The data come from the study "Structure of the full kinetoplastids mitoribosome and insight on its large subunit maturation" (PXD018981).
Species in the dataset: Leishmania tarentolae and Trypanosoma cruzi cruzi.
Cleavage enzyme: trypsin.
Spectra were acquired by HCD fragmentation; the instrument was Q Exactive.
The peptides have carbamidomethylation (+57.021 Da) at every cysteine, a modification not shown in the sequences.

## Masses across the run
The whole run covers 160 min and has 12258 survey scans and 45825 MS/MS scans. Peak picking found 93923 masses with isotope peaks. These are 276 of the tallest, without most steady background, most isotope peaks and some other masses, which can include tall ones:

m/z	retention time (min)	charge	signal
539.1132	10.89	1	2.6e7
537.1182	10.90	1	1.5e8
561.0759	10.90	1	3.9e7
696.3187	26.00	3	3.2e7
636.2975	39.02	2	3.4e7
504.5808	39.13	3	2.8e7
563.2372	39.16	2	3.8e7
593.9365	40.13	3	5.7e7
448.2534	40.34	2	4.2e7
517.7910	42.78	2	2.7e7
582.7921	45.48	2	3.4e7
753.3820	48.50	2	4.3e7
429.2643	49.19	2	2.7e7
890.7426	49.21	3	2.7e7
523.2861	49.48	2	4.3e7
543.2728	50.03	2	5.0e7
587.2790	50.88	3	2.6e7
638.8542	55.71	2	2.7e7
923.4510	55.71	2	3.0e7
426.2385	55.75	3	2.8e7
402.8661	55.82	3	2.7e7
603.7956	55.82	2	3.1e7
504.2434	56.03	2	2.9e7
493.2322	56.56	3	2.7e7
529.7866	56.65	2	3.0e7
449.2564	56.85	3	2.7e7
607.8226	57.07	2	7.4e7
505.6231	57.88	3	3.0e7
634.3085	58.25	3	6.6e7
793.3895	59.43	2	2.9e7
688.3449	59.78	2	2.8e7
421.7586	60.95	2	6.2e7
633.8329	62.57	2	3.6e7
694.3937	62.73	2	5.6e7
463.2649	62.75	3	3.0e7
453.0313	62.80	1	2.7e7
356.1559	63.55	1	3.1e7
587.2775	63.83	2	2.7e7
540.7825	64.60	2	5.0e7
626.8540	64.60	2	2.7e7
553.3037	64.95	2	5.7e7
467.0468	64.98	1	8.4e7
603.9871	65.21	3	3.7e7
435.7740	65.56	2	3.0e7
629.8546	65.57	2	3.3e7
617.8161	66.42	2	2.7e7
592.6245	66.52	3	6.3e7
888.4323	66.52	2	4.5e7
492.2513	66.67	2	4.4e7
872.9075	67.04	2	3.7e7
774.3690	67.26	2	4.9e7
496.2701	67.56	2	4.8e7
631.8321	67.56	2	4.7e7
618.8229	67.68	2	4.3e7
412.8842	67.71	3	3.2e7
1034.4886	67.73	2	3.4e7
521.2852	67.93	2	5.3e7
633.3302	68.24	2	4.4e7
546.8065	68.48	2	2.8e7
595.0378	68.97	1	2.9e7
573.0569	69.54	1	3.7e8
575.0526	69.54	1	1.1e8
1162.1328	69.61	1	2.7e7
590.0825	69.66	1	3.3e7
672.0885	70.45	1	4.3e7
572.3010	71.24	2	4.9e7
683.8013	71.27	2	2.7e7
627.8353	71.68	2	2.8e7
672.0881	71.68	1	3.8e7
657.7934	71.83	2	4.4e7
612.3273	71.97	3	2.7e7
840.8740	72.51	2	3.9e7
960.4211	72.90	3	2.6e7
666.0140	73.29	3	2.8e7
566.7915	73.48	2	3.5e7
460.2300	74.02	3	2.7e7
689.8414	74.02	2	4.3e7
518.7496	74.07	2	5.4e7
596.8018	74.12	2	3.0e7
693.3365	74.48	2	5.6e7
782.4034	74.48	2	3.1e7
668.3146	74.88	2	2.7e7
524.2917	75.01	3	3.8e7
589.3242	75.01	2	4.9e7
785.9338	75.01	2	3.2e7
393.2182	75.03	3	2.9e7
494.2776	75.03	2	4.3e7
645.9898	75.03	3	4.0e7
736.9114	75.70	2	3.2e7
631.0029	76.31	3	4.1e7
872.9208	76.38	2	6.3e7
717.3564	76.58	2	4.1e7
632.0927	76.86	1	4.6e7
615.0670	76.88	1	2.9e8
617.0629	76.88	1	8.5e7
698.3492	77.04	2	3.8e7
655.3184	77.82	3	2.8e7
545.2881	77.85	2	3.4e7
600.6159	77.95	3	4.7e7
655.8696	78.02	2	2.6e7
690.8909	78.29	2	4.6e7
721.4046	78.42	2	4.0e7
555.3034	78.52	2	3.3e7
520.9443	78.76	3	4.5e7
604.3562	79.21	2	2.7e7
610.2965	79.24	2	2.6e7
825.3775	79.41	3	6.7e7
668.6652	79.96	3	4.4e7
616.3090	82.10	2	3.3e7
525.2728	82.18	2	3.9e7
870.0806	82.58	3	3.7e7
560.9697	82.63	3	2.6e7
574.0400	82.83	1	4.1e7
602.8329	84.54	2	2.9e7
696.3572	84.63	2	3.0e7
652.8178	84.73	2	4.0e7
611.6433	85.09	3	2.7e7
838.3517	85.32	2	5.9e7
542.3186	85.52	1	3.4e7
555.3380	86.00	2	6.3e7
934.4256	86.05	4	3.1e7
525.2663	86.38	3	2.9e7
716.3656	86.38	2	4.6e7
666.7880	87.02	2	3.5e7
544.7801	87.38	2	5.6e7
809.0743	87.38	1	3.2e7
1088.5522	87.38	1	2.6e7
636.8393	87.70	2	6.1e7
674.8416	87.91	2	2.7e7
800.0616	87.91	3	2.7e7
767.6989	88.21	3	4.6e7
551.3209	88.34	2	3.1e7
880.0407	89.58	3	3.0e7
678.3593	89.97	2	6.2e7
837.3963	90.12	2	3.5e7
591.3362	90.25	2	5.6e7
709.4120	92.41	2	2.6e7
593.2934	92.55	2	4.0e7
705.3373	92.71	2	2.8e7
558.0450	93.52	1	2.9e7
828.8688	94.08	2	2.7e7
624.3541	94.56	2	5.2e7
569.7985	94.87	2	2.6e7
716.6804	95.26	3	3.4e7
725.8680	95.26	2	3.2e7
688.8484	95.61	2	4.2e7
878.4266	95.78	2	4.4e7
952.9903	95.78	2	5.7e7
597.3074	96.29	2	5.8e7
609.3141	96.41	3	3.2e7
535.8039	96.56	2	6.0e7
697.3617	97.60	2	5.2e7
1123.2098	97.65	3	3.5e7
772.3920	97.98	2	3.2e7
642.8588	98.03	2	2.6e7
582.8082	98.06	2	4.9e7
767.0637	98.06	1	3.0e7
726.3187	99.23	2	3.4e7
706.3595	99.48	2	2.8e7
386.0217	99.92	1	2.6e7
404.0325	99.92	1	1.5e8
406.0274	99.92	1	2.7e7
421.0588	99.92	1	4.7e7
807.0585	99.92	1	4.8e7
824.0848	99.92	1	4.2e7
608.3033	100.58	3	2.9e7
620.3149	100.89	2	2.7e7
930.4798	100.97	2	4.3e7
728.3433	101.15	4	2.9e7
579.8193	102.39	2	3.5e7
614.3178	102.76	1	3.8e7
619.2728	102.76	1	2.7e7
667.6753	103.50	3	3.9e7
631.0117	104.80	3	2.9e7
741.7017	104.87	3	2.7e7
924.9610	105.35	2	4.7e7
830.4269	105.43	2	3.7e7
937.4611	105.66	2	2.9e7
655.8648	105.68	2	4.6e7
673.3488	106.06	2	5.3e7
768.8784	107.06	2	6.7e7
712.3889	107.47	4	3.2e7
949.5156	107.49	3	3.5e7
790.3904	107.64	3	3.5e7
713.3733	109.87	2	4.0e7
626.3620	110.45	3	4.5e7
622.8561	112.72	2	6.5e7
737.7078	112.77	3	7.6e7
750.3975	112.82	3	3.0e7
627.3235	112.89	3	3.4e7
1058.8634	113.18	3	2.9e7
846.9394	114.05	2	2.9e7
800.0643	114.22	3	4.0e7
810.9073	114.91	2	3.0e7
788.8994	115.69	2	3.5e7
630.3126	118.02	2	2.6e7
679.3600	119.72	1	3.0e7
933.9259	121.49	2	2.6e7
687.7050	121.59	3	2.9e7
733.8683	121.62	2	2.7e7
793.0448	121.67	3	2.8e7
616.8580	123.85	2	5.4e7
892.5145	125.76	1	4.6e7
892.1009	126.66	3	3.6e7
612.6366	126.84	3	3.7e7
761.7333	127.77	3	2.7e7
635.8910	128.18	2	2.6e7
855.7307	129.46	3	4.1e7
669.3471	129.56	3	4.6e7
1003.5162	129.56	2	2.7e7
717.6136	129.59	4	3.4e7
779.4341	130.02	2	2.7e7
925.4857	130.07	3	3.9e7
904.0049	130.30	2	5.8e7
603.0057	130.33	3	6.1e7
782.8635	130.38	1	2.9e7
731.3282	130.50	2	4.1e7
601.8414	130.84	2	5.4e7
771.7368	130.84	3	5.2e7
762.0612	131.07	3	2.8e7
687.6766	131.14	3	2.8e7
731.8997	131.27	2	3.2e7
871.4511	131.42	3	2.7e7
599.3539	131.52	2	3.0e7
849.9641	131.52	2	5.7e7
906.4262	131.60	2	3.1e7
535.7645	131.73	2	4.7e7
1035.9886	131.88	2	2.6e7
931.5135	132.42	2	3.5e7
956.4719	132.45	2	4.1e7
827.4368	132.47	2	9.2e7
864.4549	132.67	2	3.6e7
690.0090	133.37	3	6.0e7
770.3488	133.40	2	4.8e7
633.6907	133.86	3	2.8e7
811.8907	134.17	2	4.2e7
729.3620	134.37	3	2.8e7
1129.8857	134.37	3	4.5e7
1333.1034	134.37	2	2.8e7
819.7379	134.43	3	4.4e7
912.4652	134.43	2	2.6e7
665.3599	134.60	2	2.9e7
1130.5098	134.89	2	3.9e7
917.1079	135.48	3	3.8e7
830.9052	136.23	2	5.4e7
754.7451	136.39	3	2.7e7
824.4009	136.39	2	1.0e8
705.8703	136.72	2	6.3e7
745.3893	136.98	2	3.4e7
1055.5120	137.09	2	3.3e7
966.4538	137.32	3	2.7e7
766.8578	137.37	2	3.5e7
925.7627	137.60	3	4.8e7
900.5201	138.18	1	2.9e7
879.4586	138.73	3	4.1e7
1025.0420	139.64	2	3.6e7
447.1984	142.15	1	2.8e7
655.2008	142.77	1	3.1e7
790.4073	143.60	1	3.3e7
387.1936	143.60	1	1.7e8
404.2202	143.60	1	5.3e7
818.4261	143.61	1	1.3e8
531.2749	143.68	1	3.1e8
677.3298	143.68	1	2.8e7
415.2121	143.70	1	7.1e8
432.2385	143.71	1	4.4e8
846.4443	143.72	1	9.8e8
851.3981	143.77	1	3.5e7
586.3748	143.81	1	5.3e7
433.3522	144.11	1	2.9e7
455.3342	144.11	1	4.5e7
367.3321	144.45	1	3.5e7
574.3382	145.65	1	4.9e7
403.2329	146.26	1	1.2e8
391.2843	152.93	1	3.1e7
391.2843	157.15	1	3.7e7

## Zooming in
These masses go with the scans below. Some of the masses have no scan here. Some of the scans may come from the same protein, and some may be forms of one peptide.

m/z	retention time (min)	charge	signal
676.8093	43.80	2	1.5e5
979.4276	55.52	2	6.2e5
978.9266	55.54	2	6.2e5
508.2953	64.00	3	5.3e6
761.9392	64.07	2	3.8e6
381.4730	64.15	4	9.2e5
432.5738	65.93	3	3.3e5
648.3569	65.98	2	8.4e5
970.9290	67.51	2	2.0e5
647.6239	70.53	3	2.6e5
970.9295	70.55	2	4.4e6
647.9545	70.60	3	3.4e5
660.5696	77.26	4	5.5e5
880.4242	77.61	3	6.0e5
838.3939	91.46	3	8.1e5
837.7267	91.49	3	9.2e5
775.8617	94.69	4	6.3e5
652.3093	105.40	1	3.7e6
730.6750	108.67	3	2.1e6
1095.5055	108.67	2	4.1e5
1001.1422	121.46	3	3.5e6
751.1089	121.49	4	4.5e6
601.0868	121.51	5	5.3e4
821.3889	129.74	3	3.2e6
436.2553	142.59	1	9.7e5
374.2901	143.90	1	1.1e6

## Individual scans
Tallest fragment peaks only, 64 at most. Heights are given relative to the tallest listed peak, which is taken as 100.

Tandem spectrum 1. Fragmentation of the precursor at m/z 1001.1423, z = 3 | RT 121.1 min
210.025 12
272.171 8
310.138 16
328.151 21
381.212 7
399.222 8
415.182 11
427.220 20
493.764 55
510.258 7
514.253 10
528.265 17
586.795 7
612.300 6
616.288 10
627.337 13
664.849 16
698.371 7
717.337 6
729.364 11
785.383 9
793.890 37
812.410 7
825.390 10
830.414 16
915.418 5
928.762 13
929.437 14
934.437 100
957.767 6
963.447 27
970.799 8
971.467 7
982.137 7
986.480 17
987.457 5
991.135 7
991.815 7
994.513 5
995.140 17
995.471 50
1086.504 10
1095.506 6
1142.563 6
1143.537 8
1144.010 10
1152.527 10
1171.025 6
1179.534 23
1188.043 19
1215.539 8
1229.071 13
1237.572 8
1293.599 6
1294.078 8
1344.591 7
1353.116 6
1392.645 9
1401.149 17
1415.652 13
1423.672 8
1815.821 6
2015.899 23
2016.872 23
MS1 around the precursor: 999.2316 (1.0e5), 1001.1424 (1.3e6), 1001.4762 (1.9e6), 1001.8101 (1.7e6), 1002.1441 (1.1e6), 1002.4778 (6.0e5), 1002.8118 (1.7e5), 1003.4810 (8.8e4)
ID: ISPTEVANSICQDEERADRLTPCSPR
How sure: 99%
Other contenders: none in contention
From: Uncharacterized protein (LtaPh_1912651, A0A640KEC3)
Fragment matches: 934.437 [y24^3+], 493.764 [y8^2+], 995.471 [prec-NH3^3+], 793.890 [y13^2+], 963.447 [y25^3+], 1179.534 [y20-NH3^2+], 2015.899 [b18], 328.151 [int. PTE], 427.220 [int. PTEV], 1188.043 [y20^2+], 1401.149 [y24^2+], 528.265 [b5], 995.140 [prec-H2O^3+], 830.414 [y7], 664.849 [y11^2+], 310.138 [int. PTE-H2O], 627.337 [b6], 1229.071 [y21-NH3^2+], 1415.652 [b13], 415.182 [int. SPTE], 729.364 [y12^2+], 1152.527 [y19^2+], 1144.010 [y19-NH3^2+], 1086.504 [b19^2+], 616.288 [y5], 785.383 [y13-NH3^2+], 1392.645 [y24-NH3^2+], 1237.572 [y21^2+], 399.222 [b4], 272.171 [y2], 812.410 [b8], 698.371 [b7], 586.795 [y10^2+], 510.258 [b5-H2O], 381.212 [b4-H2O], 1095.506 [y18^2+], 1293.599 [y22-NH3^2+], 717.337 [y6], 612.300 [int. PTEVAN], 915.418 [b16^2+], 994.513 [b10-H2O]

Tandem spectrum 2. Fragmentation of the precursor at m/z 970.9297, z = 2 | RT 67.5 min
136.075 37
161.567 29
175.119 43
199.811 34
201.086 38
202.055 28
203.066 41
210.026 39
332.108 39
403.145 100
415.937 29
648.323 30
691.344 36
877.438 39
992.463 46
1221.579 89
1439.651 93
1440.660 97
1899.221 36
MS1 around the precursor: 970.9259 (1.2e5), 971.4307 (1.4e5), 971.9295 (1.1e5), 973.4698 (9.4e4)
ID: SDEAVSMGATDSVSSPSASR
How sure: 90%
Other contenders: none in contention
From: Uncharacterized protein (LtaPh_1912651, A0A640KEC3)
Fragment matches: 403.145 [b4], 1440.660 [y15 isotope], 1439.651 [y15], 1221.579 [y13], 992.463 [y10], 175.119 [y1], 203.066 [b2], 877.438 [y9], 332.108 [b3], 201.086 [int. EA], 691.344 [y7]

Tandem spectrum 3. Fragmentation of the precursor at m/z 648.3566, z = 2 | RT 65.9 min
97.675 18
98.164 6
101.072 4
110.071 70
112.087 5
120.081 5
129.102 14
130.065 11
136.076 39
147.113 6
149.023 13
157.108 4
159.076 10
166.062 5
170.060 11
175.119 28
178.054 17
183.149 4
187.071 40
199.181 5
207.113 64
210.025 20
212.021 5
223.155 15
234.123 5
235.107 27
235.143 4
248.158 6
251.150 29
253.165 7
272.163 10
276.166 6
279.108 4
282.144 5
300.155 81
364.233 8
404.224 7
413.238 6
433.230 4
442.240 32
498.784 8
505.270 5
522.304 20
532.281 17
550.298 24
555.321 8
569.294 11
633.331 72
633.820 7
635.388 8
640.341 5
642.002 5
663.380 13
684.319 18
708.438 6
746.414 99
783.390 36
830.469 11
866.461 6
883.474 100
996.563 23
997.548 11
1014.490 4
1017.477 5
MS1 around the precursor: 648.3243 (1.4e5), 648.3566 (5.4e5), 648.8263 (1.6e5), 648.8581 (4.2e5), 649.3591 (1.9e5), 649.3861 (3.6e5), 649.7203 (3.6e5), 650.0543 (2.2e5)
ID: GELLHLTQQTR
How sure: 99%
Other contenders: none in contention
From: Uncharacterized protein (LtaPh_1912651, A0A640KEC3)
Fragment matches: 883.474 [y7], 746.414 [y6], 300.155 [b3], 633.331 [y5], 110.071 [immonium H], 187.071 [b2], 442.240 [y7^2+], 251.150 [int. LH], 175.119 [y1], 550.298 [b5], 996.563 [y8], 522.304 [a5], 532.281 [y4], 223.155 [int. LH-CO], 663.380 [b6], 272.163 [a3], 159.076 [a2], 364.233 [int. LLH], 498.784 [y8^2+], 555.321 [y9^2+], 635.388 [a6], 404.224 [y3], 276.166 [y2], 413.238 [b4], 282.144 [b3-H2O], 112.087 [immonium R-NH3], 101.072 [immonium Q], 157.108 [y1-H2O], 433.230 [y7-H2O^2+]

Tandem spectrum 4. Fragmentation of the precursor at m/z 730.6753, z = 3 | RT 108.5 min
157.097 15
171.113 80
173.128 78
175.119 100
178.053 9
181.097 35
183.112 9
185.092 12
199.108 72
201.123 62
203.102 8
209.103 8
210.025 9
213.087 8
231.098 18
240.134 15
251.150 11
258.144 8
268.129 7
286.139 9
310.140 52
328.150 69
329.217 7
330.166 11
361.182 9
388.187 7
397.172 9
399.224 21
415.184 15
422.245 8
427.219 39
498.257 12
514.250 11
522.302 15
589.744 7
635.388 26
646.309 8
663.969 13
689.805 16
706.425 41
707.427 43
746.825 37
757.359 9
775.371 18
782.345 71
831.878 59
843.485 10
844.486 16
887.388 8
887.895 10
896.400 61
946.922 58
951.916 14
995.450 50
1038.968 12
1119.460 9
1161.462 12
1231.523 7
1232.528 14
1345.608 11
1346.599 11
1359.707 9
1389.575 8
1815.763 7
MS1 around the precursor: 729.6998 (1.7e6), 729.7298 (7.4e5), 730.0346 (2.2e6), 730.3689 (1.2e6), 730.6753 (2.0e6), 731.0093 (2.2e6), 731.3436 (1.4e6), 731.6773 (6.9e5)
Against scan 1, this peptide measures about 811.40 Da lighter. The peaks in common include that scan's b4. Moved by the same mass, divided by the ion's charge: scan 1's y10^2+ to 181.097 (y3^2+ here), y13^2+ to 388.187 (y6^2+ here), y18^2+ to 689.805 (y11^2+ here), y19^2+ to 746.825 (y12^2+ here), y20^2+ to 782.345 (y13^2+ here).
ID: ISPTEVANSICQDEERADR
How sure: 99%
Other contenders: none in contention
From: Uncharacterized protein (LtaPh_1912651, A0A640KEC3)
Fragment matches: 175.119 [y1], 171.113 [int. VA], 173.128 [a2], 199.108 [int. PT], 782.345 [y13^2+], 328.150 [int. PTE], 201.123 [b2], 896.400 [y15^2+], 831.878 [y14^2+], 946.922 [y16^2+], 310.140 [int. PTE-H2O], 995.450 [y17^2+], 427.219 [int. PTEV], 746.825 [y12^2+], 181.097 [y3^2+], 399.224 [b4], 231.098 [int. TE], 775.371 [y6], 689.805 [y11^2+], 157.097 [int. SP-CO], 415.184 [int. SPTE], 663.969 [y17^3+], 1038.968 [y18^2+], 185.092 [int. SP], 498.257 [int. PTEVA], 1161.462 [y9-NH3], 330.166 [int. TEV], 887.895 [y15-NH3^2+], 183.112 [b2-H2O], 757.359 [y6-H2O], 286.139 [int. SPT], 361.182 [y3], 887.388 [y15-H2O^2+], 213.087 [int. TE-H2O], 203.102 [int. TE-CO], 589.744 [y9^2+], 388.187 [y6^2+], 268.129 [int. SPT-H2O]

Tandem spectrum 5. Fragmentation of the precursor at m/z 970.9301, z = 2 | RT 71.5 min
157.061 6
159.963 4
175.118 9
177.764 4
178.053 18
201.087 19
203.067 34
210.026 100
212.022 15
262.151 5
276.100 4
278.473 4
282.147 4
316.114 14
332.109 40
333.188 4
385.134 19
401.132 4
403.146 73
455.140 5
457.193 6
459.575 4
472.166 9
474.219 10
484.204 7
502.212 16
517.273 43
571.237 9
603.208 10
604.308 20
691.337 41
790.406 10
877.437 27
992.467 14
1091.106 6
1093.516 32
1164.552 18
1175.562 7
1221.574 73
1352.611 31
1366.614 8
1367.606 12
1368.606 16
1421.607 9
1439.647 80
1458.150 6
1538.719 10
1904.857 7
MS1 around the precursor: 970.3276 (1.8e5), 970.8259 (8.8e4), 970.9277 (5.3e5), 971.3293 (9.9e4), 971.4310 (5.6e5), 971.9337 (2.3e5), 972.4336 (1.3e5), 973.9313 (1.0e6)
The same precursor as scan 2, but 4 min later. The peaks in common include scan 2's b3, b4, y1, y7, y9, y10, y13 and y15.
ID: SDEAVSMGATDSVSSPSASR
How sure: 99%
Other contenders: none in contention
From: Uncharacterized protein (LtaPh_1912651, A0A640KEC3)
Fragment matches: 1439.647 [y15], 1221.574 [y13], 403.146 [b4], 517.273 [y5], 691.337 [y7], 332.109 [b3], 203.067 [b2], 1093.516 [y11], 1352.611 [y14], 877.437 [y9], 604.308 [y6], 201.087 [int. EA], 385.134 [b4-H2O], 1164.552 [y12], 502.212 [b5], 992.467 [y10], 316.114 [int. DEA], 790.406 [y8], 1538.719 [y16], 474.219 [a5], 571.237 [b6-H2O], 175.118 [y1], 484.204 [b5-H2O], 262.151 [y2], 276.100 [int. SMG], 333.188 [y3]

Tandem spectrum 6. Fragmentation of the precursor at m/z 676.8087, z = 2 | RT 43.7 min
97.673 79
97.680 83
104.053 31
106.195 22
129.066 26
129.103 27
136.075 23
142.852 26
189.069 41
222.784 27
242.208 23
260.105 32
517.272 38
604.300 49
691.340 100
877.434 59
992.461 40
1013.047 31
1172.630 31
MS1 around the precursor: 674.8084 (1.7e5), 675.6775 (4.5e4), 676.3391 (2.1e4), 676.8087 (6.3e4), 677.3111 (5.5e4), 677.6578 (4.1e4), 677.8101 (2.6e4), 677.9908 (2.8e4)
Against scan 2, this peptide measures about 588.24 Da lighter. The peaks in common include that scan's y7, y9 and y10.
ID: MGATDSVSSPSASR
How sure: 99%
Other contenders: none in contention
From: Uncharacterized protein (LtaPh_1912651, A0A640KEC3)
Fragment matches: 691.340 [y7], 877.434 [y9], 604.300 [y6], 189.069 [b2], 992.461 [y10], 517.272 [y5], 260.105 [b3], 104.053 [immonium M], 129.066 [int. GA]

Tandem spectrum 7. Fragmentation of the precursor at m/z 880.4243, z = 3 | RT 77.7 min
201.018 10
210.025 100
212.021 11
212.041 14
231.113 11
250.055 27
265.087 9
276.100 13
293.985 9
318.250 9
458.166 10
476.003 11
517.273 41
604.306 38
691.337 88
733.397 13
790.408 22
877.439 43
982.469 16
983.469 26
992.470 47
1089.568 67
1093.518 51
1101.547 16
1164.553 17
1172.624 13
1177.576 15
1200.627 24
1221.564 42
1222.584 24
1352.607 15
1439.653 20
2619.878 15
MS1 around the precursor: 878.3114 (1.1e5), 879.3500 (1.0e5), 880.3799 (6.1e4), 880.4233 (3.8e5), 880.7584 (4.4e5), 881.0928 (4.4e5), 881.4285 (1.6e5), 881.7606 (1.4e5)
Against scan 5, the neutral mass is about 698.41 Da heavier. The peaks in common include that scan's y8, y9, y10, y11, y12, y13, y14 and y15. Moved by the same mass: scan 5's b4 to 1101.547 (b10 here), b5 to 1200.627 (b11 here).
ID: KDVLSRSDEAVSMGATDSVSSPSASR
How sure: 90%
Other contenders: none in contention
From: Uncharacterized protein (LtaPh_1912651, A0A640KEC3)
Fragment matches: 691.337 [y7], 1093.518 [y11], 992.470 [y10], 877.439 [y9], 1221.564 [y13], 517.273 [y5], 604.306 [y6], 1200.627 [b11], 790.408 [y8], 1439.653 [y15], 1164.553 [y12], 1101.547 [b10], 1352.607 [y14], 1172.624 [a11], 276.100 [int. SMG]

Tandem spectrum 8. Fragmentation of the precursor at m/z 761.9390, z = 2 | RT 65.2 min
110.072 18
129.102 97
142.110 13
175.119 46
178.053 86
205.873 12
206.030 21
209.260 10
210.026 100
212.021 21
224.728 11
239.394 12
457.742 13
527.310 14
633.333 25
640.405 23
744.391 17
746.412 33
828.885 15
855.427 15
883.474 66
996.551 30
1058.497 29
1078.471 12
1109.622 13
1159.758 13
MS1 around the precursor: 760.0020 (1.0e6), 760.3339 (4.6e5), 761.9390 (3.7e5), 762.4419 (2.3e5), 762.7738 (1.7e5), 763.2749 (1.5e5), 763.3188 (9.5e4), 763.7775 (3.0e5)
Compared with scan 3, this peptide measures about 227.16 Da heavier. Recurring here: that scan's y1, y5, y6, y7 and y8. Shifted by that mass: scan 3's b3 to 527.310 (b5 here), b4 to 640.405 (b6 here).
ID: VKGELLHLTQQTR
How sure: 95%
Other contenders: none in contention
From: Uncharacterized protein (LtaPh_1912651, A0A640KEC3)
Fragment matches: 883.474 [y7], 175.119 [y1], 746.412 [y6], 996.551 [y8], 633.333 [y5], 640.405 [b6], 110.072 [immonium H], 527.310 [b5], 1109.622 [y9]

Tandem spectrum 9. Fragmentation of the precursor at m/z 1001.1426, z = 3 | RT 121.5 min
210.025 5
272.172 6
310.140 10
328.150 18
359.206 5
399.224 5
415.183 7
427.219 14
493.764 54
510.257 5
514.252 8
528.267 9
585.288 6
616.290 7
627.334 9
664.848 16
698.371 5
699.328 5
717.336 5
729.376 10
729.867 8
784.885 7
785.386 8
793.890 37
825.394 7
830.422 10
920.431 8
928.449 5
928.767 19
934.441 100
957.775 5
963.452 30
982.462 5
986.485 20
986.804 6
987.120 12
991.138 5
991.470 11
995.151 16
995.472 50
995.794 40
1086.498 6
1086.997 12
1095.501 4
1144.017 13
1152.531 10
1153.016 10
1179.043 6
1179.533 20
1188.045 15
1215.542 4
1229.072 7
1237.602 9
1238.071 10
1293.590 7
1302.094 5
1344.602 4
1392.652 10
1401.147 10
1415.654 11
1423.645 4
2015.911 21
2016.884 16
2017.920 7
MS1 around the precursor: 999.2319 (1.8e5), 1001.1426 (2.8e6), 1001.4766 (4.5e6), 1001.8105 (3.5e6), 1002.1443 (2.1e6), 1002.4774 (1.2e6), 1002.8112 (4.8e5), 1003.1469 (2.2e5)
The same precursor as scan 1 and at about the same time. Shared peaks include scan 1's y12^2+, y13^2+, y18^2+, y19^2+, y20^2+, y24^2+, y24^3+ and y25^3+.
ID: ISPTEVANSICQDEERADRLTPCSPR
How sure: 99%
Other contenders: none in contention
From: Uncharacterized protein (LtaPh_1912651, A0A640KEC3)
Fragment matches: 934.441 [y24^3+], 493.764 [y8^2+], 995.472 [prec-NH3^3+], 793.890 [y13^2+], 963.452 [y25^3+], 2015.911 [b18], 1179.533 [y20-NH3^2+], 328.150 [int. PTE], 995.151 [prec-H2O^3+], 664.848 [y11^2+], 1188.045 [y20^2+], 427.219 [int. PTEV], 1144.017 [y19-NH3^2+], 1086.997 [y18-NH3^2+], 1415.654 [b13], 1401.147 [y24^2+], 1152.531 [y19^2+], 310.140 [int. PTE-H2O], 830.422 [y7], 729.376 [y12^2+], 1392.652 [y24-NH3^2+], 528.267 [b5], 627.334 [b6], 1237.602 [y21^2+], 785.386 [y13-NH3^2+], 1229.072 [y21-NH3^2+], 415.183 [int. SPTE], 784.885 [y13-H2O^2+], 616.290 [y5], 1293.590 [y22-NH3^2+], 272.172 [y2], 1179.043 [y20-H2O^2+], 1086.498 [b19^2+], 399.224 [b4], 510.257 [b5-H2O], 1302.094 [y22^2+], 699.328 [y6-H2O], 698.371 [b7], 717.336 [y6], 359.206 [y3], 1095.501 [y18^2+]

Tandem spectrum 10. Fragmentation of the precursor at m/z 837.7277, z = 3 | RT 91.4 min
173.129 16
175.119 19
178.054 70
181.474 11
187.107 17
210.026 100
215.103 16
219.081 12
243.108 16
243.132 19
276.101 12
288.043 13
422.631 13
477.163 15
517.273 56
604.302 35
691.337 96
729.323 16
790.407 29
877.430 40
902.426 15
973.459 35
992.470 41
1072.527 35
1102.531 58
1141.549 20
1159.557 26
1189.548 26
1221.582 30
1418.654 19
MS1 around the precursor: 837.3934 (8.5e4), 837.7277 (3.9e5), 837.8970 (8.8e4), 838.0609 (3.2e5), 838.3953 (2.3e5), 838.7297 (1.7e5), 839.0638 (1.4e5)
Compared with scan 7, this peptide measures about 128.09 Da lighter. Recurring here: scan 7's y5, y6, y7, y8, y9, y10 and y13. Shifted by that mass: scan 7's b10 to 973.459 (b9 here), b11 to 1072.527 (b10 here).
ID: DVLSRSDEAVSMGATDSVSSPSASR
How sure: 99%
Other contenders: none in contention
From: Uncharacterized protein (LtaPh_1912651, A0A640KEC3)
Fragment matches: 691.337 [y7], 517.273 [y5], 992.470 [y10], 877.430 [y9], 973.459 [b9], 1072.527 [b10], 604.302 [y6], 1221.582 [y13], 790.407 [y8], 1159.557 [b11], 1141.549 [b11-H2O], 175.119 [y1], 1418.654 [b14], 187.107 [a2], 215.103 [b2], 902.426 [b8], 219.081 [int. SM], 276.101 [int. SMG]

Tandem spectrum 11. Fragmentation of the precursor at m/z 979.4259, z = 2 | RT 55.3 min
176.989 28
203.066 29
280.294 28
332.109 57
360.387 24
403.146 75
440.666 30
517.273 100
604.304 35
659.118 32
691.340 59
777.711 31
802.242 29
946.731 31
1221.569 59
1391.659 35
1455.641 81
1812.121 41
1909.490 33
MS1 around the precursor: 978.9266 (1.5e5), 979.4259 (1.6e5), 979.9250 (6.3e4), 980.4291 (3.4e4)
ID: SDEAVSM[+15.9949]GATDSVSSPSASR selected as M+1
How sure: 90%
Other contenders: none in contention
From: Uncharacterized protein (LtaPh_1912651, A0A640KEC3)
Fragment matches: 517.273 [y5], 1455.641 [y15], 403.146 [b4], 1221.569 [y13], 691.340 [y7], 332.109 [b3], 604.304 [y6], 203.066 [b2]

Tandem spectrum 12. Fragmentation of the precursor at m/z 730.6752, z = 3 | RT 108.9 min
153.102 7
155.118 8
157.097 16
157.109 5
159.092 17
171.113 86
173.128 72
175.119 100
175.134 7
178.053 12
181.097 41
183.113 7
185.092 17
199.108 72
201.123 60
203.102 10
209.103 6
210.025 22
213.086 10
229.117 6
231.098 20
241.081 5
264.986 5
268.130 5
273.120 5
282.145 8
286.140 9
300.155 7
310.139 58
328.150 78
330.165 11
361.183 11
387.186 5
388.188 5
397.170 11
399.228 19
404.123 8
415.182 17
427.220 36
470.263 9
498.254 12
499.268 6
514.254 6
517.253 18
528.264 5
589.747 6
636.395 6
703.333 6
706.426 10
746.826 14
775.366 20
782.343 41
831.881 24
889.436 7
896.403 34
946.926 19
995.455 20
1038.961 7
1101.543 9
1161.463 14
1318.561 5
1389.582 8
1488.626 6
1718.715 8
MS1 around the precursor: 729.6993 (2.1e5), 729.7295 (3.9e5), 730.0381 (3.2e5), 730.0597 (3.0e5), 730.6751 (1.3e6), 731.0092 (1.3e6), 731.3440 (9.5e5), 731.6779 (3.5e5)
The same precursor as scan 4 and at about the same time. Shared peaks include that scan's y9^2+, y12^2+, y13^2+, y14^2+, y15^2+, y16^2+, y17^2+ and y18^2+.
ID: ISPTEVANSICQDEERADR
How sure: 99%
Other contenders: none in contention
From: Uncharacterized protein (LtaPh_1912651, A0A640KEC3)
Fragment matches: 175.119 [y1], 171.113 [int. VA], 328.150 [int. PTE], 199.108 [int. PT], 173.128 [a2], 201.123 [b2], 310.139 [int. PTE-H2O], 782.343 [y13^2+], 181.097 [y3^2+], 427.220 [int. PTEV], 896.403 [y15^2+], 831.881 [y14^2+], 231.098 [int. TE], 775.366 [y6], 995.455 [y17^2+], 946.926 [y16^2+], 399.228 [b4], 185.092 [int. SP], 415.182 [int. SPTE], 157.097 [int. SP-CO], 1161.463 [y9-NH3], 746.826 [y12^2+], 498.254 [int. PTEVA], 330.165 [int. TEV], 361.183 [y3], 203.102 [int. TE-CO], 213.086 [int. TE-H2O], 286.140 [int. SPT], 282.145 [int. EVA-H2O], 404.123 [int. CQD], 183.113 [b2-H2O], 300.155 [int. EVA], 1038.961 [y18^2+], 499.268 [y4-H2O], 229.117 [int. EV], 589.747 [y9^2+], 388.188 [y6^2+], 157.109 [y1-H2O], 268.130 [int. SPT-H2O], 273.120 [y2-NH3], 528.264 [b5]

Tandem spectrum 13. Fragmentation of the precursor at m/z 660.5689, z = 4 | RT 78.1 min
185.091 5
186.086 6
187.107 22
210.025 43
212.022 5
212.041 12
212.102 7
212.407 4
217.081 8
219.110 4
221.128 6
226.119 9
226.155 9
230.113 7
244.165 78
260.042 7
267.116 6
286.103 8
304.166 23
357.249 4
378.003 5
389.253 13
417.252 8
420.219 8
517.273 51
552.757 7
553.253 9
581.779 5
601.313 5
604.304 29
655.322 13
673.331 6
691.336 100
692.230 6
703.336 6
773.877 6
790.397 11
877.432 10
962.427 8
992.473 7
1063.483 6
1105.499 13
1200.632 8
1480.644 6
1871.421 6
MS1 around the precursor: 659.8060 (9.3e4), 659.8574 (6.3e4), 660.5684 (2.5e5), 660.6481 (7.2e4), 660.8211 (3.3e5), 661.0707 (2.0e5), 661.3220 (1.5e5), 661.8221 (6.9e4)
The same neutral mass as scan 7, in a different charge state and at about the same time. Shared peaks include that scan's b11, y5, y6, y7, y8, y9 and y10.
ID: KDVLSRSDEAVSMGATDSVSSPSASR
How sure: 90%
Other contenders: none in contention
From: Uncharacterized protein (LtaPh_1912651, A0A640KEC3)
Fragment matches: 691.336 [y7], 517.273 [y5], 604.304 [y6], 187.107 [int. VS], 790.397 [y8], 877.432 [y9], 226.119 [b2-H2O], 217.081 [int. TD], 962.427 [y20-NH3^2+], 420.219 [y4], 1200.632 [b11], 992.473 [y10], 212.102 [int. GAT-H2O], 230.113 [int. GAT], 673.331 [y7-H2O], 773.877 [b15^2+], 185.091 [int. SP]

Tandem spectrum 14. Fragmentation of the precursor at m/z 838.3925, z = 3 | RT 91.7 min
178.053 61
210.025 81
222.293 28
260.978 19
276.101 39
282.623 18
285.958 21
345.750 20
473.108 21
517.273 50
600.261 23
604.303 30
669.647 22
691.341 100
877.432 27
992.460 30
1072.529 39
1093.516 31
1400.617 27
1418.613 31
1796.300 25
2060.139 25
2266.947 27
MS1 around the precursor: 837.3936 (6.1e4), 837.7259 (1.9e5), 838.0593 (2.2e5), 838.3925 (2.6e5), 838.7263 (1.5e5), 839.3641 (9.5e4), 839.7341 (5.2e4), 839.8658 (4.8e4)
ID: DVLSRSDEAVSMGATDSVSSPSASR selected as M+2
How sure: 90%
Other contenders: none in contention
From: Uncharacterized protein (LtaPh_1912651, A0A640KEC3)
Fragment matches: 691.341 [y7], 517.273 [y5], 276.101 [int. SMG], 1072.529 [b10], 1093.516 [y11], 992.460 [y10], 604.303 [y6], 877.432 [y9]

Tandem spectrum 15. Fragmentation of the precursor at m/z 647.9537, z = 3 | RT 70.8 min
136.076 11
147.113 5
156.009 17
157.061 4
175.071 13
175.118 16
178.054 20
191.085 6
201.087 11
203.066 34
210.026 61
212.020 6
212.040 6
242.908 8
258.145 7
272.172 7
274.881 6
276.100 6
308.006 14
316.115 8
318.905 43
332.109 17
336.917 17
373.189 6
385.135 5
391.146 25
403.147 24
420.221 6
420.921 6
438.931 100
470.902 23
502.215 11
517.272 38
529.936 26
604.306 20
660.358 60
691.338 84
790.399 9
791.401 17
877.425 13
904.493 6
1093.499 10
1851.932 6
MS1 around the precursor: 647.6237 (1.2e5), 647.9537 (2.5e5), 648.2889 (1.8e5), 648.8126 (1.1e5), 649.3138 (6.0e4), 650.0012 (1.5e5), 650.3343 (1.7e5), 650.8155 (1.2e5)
ID: SDEAVSMGATDSVSSPSASR selected as M+1
How sure: 99%
Other contenders: none in contention
From: Uncharacterized protein (LtaPh_1912651, A0A640KEC3)
Fragment matches: 691.338 [y7], 517.272 [y5], 203.066 [b2], 403.147 [b4], 604.306 [y6], 791.401 [y8 isotope], 332.109 [b3], 175.118 [y1], 175.071 [a2], 502.215 [b5], 790.399 [y8], 316.115 [int. DEA], 258.145 [int. AVS], 420.221 [y4], 276.100 [int. SMG], 385.135 [b4-H2O]

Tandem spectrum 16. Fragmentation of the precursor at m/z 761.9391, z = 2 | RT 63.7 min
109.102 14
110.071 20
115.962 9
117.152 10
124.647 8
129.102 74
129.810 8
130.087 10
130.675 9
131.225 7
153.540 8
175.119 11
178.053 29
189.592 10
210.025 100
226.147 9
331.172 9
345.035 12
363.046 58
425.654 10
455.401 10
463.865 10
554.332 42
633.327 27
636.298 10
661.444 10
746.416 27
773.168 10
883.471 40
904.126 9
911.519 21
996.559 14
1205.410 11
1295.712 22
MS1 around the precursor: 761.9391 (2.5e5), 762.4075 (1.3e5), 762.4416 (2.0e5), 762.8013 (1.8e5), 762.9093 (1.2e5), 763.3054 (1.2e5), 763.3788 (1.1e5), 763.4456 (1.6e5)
The same precursor as scan 8, but 2 min earlier. Shared peaks include that scan's y1, y5, y6, y7 and y8.
ID: VKGELLHLTQQTR
How sure: 98%
Other contenders: none in contention
From: Uncharacterized protein (LtaPh_1912651, A0A640KEC3)
Fragment matches: 883.471 [y7], 633.327 [y5], 746.416 [y6], 1295.712 [y11], 110.071 [immonium H], 996.559 [y8], 175.119 [y1]

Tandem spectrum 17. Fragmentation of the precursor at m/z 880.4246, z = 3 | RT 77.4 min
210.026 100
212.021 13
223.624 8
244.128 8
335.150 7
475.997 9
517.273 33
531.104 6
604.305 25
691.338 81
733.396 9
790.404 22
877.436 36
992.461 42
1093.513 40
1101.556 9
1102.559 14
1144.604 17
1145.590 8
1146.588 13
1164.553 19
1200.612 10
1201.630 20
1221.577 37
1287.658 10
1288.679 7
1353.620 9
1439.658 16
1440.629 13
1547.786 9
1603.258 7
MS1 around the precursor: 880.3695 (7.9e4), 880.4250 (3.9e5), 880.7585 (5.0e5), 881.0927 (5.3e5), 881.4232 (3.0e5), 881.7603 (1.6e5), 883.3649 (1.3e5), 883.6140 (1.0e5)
The same precursor as scan 7 and at about the same time. Recurring here: that scan's y7, y8, y9, y10, y11, y12, y13 and y15.
ID: KDVLSRSDEAVSMGATDSVSSPSASR
How sure: 99%
Other contenders: none in contention
From: Uncharacterized protein (LtaPh_1912651, A0A640KEC3)
Fragment matches: 691.338 [y7], 992.461 [y10], 1093.513 [y11], 1221.577 [y13], 877.436 [y9], 517.273 [y5], 604.305 [y6], 790.404 [y8], 1164.553 [y12], 1439.658 [y15], 1200.612 [b11], 1287.658 [b12], 1101.556 [b10], 244.128 [b2]

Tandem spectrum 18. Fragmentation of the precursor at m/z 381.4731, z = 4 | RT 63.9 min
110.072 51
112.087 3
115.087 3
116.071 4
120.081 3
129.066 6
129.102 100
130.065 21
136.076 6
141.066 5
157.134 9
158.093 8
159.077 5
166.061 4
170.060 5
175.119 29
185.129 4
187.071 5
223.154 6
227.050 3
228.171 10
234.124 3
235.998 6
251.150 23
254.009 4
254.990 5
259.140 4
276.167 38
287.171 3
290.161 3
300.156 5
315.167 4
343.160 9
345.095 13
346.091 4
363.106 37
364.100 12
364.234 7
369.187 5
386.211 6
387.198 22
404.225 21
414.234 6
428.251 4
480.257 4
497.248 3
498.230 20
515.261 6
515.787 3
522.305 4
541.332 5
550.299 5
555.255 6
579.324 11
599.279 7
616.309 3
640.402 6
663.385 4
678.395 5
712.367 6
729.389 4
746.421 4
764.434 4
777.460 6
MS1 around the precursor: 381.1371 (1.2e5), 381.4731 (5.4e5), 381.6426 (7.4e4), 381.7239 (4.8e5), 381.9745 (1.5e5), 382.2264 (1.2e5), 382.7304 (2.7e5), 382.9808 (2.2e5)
The same neutral mass as scan 8, at another charge. The peaks in common include that scan's b6, y1 and y6.
ID: VKGELLHLTQQTR
How sure: 99%
Other contenders: none in contention
From: Uncharacterized protein (LtaPh_1912651, A0A640KEC3)
Fragment matches: 110.072 [immonium H], 276.167 [y2], 175.119 [y1], 387.198 [y3-NH3], 404.225 [y3], 228.171 [b2], 158.093 [y1-NH3], 364.234 [int. LLH], 640.402 [b6], 777.460 [b7], 386.211 [y3-H2O], 414.234 [b4], 515.261 [y4-NH3], 300.156 [int. GEL], 480.257 [int. HLTQ], 746.421 [y6], 315.167 [int. KGE], 729.389 [y6-NH3], 428.251 [int. KGEL], 259.140 [y2-NH3], 112.087 [immonium R-NH3], 616.309 [y5-NH3]

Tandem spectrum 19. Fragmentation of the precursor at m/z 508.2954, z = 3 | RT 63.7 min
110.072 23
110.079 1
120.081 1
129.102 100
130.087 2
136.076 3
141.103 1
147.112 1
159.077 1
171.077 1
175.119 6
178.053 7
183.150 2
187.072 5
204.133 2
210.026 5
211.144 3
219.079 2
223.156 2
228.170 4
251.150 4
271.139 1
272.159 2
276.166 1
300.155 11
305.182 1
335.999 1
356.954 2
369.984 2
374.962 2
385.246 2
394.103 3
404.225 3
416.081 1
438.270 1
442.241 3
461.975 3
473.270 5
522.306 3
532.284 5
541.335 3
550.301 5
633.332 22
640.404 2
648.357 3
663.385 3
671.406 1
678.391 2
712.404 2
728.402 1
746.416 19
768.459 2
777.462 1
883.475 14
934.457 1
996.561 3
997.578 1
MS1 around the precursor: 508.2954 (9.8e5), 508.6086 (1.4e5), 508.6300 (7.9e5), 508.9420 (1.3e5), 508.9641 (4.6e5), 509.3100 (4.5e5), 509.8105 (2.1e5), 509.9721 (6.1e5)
The same neutral mass as scan 16, at another charge and at about the same time. The peaks in common include that scan's y1, y5, y6, y7 and y8.
ID: VKGELLHLTQQTR
How sure: 99%
Other contenders: none in contention
From: Uncharacterized protein (LtaPh_1912651, A0A640KEC3)
Fragment matches: 110.072 [immonium H], 633.332 [y5], 746.416 [y6], 883.475 [y7], 300.155 [int. GEL], 175.119 [y1], 532.284 [y4], 228.170 [b2], 648.357 [y11^2+], 996.561 [y8], 404.225 [y3], 442.241 [y7^2+], 211.144 [b2-NH3], 712.404 [y12^2+], 640.404 [b6], 276.166 [y2], 777.462 [b7], 728.402 [y6-H2O]

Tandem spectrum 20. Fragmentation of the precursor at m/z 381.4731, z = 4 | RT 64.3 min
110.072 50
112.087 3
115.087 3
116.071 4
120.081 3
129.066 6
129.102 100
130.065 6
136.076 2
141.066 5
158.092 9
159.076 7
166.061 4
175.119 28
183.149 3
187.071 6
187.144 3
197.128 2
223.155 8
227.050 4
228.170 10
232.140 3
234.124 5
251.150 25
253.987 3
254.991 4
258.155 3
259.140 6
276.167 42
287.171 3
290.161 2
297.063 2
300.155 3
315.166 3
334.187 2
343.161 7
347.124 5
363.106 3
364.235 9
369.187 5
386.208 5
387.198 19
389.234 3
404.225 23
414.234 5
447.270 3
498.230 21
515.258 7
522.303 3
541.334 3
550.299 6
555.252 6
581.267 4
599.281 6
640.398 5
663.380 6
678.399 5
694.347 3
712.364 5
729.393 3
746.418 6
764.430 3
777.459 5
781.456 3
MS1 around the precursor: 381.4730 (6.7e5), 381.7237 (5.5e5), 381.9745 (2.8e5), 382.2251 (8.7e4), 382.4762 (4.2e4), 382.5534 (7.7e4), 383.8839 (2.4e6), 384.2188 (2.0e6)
The same precursor as scan 18 and at about the same time. Shared peaks include that scan's b2, b4, b6, b7, y1, y2, y3 and y6.
ID: VKGELLHLTQQTR
How sure: 98%
Other contenders: none in contention
From: Uncharacterized protein (LtaPh_1912651, A0A640KEC3)
Fragment matches: 110.072 [immonium H], 276.167 [y2], 175.119 [y1], 251.150 [int. LH], 404.225 [y3], 387.198 [y3-NH3], 228.170 [b2], 158.092 [y1-NH3], 364.235 [int. LLH], 223.155 [int. LH-CO], 515.258 [y4-NH3], 159.076 [int. GE-CO], 187.071 [int. GE], 259.140 [y2-NH3], 746.418 [y6], 640.398 [b6], 414.234 [b4], 777.459 [b7], 300.155 [int. GEL], 112.087 [immonium R-NH3], 389.234 [b7^2+], 729.393 [y6-NH3], 258.155 [y2-H2O], 315.166 [int. KGE]

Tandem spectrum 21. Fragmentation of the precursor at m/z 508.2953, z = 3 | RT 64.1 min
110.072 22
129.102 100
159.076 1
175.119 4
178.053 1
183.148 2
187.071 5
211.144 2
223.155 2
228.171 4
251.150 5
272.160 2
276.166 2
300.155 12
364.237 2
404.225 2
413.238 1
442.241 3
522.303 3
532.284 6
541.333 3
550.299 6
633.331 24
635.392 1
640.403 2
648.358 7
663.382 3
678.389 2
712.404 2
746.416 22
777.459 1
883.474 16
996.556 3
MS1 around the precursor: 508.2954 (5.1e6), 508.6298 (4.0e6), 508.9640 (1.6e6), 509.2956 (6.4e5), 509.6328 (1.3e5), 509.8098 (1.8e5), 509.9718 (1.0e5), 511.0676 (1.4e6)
The same precursor as scan 19 and at about the same time. Recurring here: that scan's y4, y5, y6, y7, y7^2+, y8, y11^2+ and y12^2+.
ID: VKGELLHLTQQTR
How sure: 99%
Other contenders: none in contention
From: Uncharacterized protein (LtaPh_1912651, A0A640KEC3)
Fragment matches: 633.331 [y5], 746.416 [y6], 110.072 [immonium H], 883.474 [y7], 300.155 [int. GEL], 648.358 [y11^2+], 532.284 [y4], 187.071 [int. GE], 251.150 [int. LH], 175.119 [y1], 228.171 [b2], 996.556 [y8], 442.241 [y7^2+], 223.155 [int. LH-CO], 404.225 [y3], 640.403 [b6], 712.404 [y12^2+], 276.166 [y2], 364.237 [int. LLH], 211.144 [b2-NH3], 777.459 [b7], 413.238 [int. GELL], 159.076 [int. GE-CO]

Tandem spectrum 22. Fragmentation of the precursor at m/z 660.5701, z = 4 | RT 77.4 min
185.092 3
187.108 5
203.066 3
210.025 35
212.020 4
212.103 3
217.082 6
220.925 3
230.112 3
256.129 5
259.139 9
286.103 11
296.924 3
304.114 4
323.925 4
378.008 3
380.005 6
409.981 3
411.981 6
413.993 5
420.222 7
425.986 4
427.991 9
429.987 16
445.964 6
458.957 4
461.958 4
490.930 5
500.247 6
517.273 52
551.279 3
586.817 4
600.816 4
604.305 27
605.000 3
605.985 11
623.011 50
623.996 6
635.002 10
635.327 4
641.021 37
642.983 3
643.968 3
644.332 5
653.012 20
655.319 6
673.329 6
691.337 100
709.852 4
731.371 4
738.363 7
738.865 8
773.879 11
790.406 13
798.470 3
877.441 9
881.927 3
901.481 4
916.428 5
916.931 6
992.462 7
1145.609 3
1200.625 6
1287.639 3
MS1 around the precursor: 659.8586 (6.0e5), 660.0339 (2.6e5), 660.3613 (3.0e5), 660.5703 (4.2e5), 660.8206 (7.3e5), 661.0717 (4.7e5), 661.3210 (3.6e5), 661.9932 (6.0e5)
Same neutral mass as scan 7, at another charge and at about the same time. The peaks in common include scan 7's b11, y5, y6, y7, y8, y9 and y10.
ID: KDVLSRSDEAVSMGATDSVSSPSASR
How sure: 99%
Other contenders: none in contention
From: Uncharacterized protein (LtaPh_1912651, A0A640KEC3)
Fragment matches: 691.337 [y7], 517.273 [y5], 604.305 [y6], 790.406 [y8], 286.103 [int. TDS-H2O], 773.879 [b15^2+], 877.441 [y9], 259.139 [y5^2+], 738.865 [b14^2+ isotope], 738.363 [b14^2+], 420.222 [y4], 992.462 [y10], 1200.625 [b11], 500.247 [y5-NH3], 217.082 [int. TD], 673.329 [y7-H2O], 916.931 [b18-NH3^2+], 256.129 [int. PSA], 187.108 [int. VS], 644.332 [b12^2+], 916.428 [b18-H2O^2+], 600.816 [b11^2+], 635.327 [b12-H2O^2+], 709.852 [b13^2+], 901.481 [b8], 304.114 [int. TDS], 185.092 [int. SP], 551.279 [b10^2+], 212.103 [int. GAT-H2O], 230.112 [int. GAT], 203.066 [int. SD], 881.927 [b17^2+]

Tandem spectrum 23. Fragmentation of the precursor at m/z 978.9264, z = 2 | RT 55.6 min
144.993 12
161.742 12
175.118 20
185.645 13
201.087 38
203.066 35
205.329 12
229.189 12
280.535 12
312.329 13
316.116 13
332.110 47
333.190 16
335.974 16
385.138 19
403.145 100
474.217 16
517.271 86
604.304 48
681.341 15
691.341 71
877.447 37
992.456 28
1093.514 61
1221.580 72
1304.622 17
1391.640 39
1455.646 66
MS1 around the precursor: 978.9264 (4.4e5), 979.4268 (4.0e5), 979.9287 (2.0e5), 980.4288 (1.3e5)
Relative to scan 5, the neutral mass is about 15.99 Da heavier. The peaks in common include scan 5's y3, y5, y6, y7, y9, y10, y11 and y13. Shifted by that mass: scan 5's y15 to 1455.646.
ID: SDEAVSM[+15.9949]GATDSVSSPSASR
How sure: 99%
Other contenders: none in contention
From: Uncharacterized protein (LtaPh_1912651, A0A640KEC3)
Fragment matches: 403.145 [b4], 517.271 [y5], 1221.580 [y13], 691.341 [y7], 1455.646 [y15], 1093.514 [y11], 604.304 [y6], 332.110 [b3], 1391.640 [y15-CH4SO], 201.087 [int. EA], 877.447 [y9], 203.066 [b2], 992.456 [y10], 175.118 [y1], 385.138 [b4-H2O], 333.190 [y3], 316.116 [int. DEA]

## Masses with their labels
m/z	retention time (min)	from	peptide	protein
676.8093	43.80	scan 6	MGATDSVSSPSASR	Uncharacterized protein (A0A640KEC3)
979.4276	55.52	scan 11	SDEAVSM[+15.9949]GATDSVSSPSASR selected as M+1	Uncharacterized protein (A0A640KEC3)
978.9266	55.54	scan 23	SDEAVSM[+15.9949]GATDSVSSPSASR	Uncharacterized protein (A0A640KEC3)
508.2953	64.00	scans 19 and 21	VKGELLHLTQQTR	Uncharacterized protein (A0A640KEC3)
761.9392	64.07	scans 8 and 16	VKGELLHLTQQTR	Uncharacterized protein (A0A640KEC3)
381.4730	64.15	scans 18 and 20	VKGELLHLTQQTR	Uncharacterized protein (A0A640KEC3)
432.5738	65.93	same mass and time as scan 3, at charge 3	GELLHLTQQTR	Uncharacterized protein (A0A640KEC3)
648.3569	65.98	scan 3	GELLHLTQQTR	Uncharacterized protein (A0A640KEC3)
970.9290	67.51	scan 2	SDEAVSMGATDSVSSPSASR	Uncharacterized protein (A0A640KEC3)
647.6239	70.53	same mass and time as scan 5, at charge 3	SDEAVSMGATDSVSSPSASR	Uncharacterized protein (A0A640KEC3)
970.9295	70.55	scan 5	SDEAVSMGATDSVSSPSASR	Uncharacterized protein (A0A640KEC3)
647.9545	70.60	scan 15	SDEAVSMGATDSVSSPSASR selected as M+1	Uncharacterized protein (A0A640KEC3)
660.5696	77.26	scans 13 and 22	KDVLSRSDEAVSMGATDSVSSPSASR	Uncharacterized protein (A0A640KEC3)
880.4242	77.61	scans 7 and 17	KDVLSRSDEAVSMGATDSVSSPSASR	Uncharacterized protein (A0A640KEC3)
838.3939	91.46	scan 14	DVLSRSDEAVSMGATDSVSSPSASR selected as M+2	Uncharacterized protein (A0A640KEC3)
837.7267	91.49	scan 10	DVLSRSDEAVSMGATDSVSSPSASR	Uncharacterized protein (A0A640KEC3)
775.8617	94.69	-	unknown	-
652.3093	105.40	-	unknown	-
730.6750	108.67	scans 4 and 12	ISPTEVANSICQDEERADR	Uncharacterized protein (A0A640KEC3)
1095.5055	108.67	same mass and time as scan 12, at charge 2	ISPTEVANSICQDEERADR	Uncharacterized protein (A0A640KEC3)
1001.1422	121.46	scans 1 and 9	ISPTEVANSICQDEERADRLTPCSPR	Uncharacterized protein (A0A640KEC3)
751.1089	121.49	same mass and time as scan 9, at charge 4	ISPTEVANSICQDEERADRLTPCSPR	Uncharacterized protein (A0A640KEC3)
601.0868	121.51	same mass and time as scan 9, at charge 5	ISPTEVANSICQDEERADRLTPCSPR	Uncharacterized protein (A0A640KEC3)
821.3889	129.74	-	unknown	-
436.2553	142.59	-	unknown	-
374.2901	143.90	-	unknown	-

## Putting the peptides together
- Scans 1, 2, 3, 4, 5, 6, 7, 8, 9, 10, 11, 12, 13, 14, 15, 16, 17, 18, 19, 20, 21, 22 and 23: 8 peptides of Uncharacterized protein (LtaPh_1912651, A0A640KEC3). These scans cover residues 103-115 and 119-170 of its 915 residues.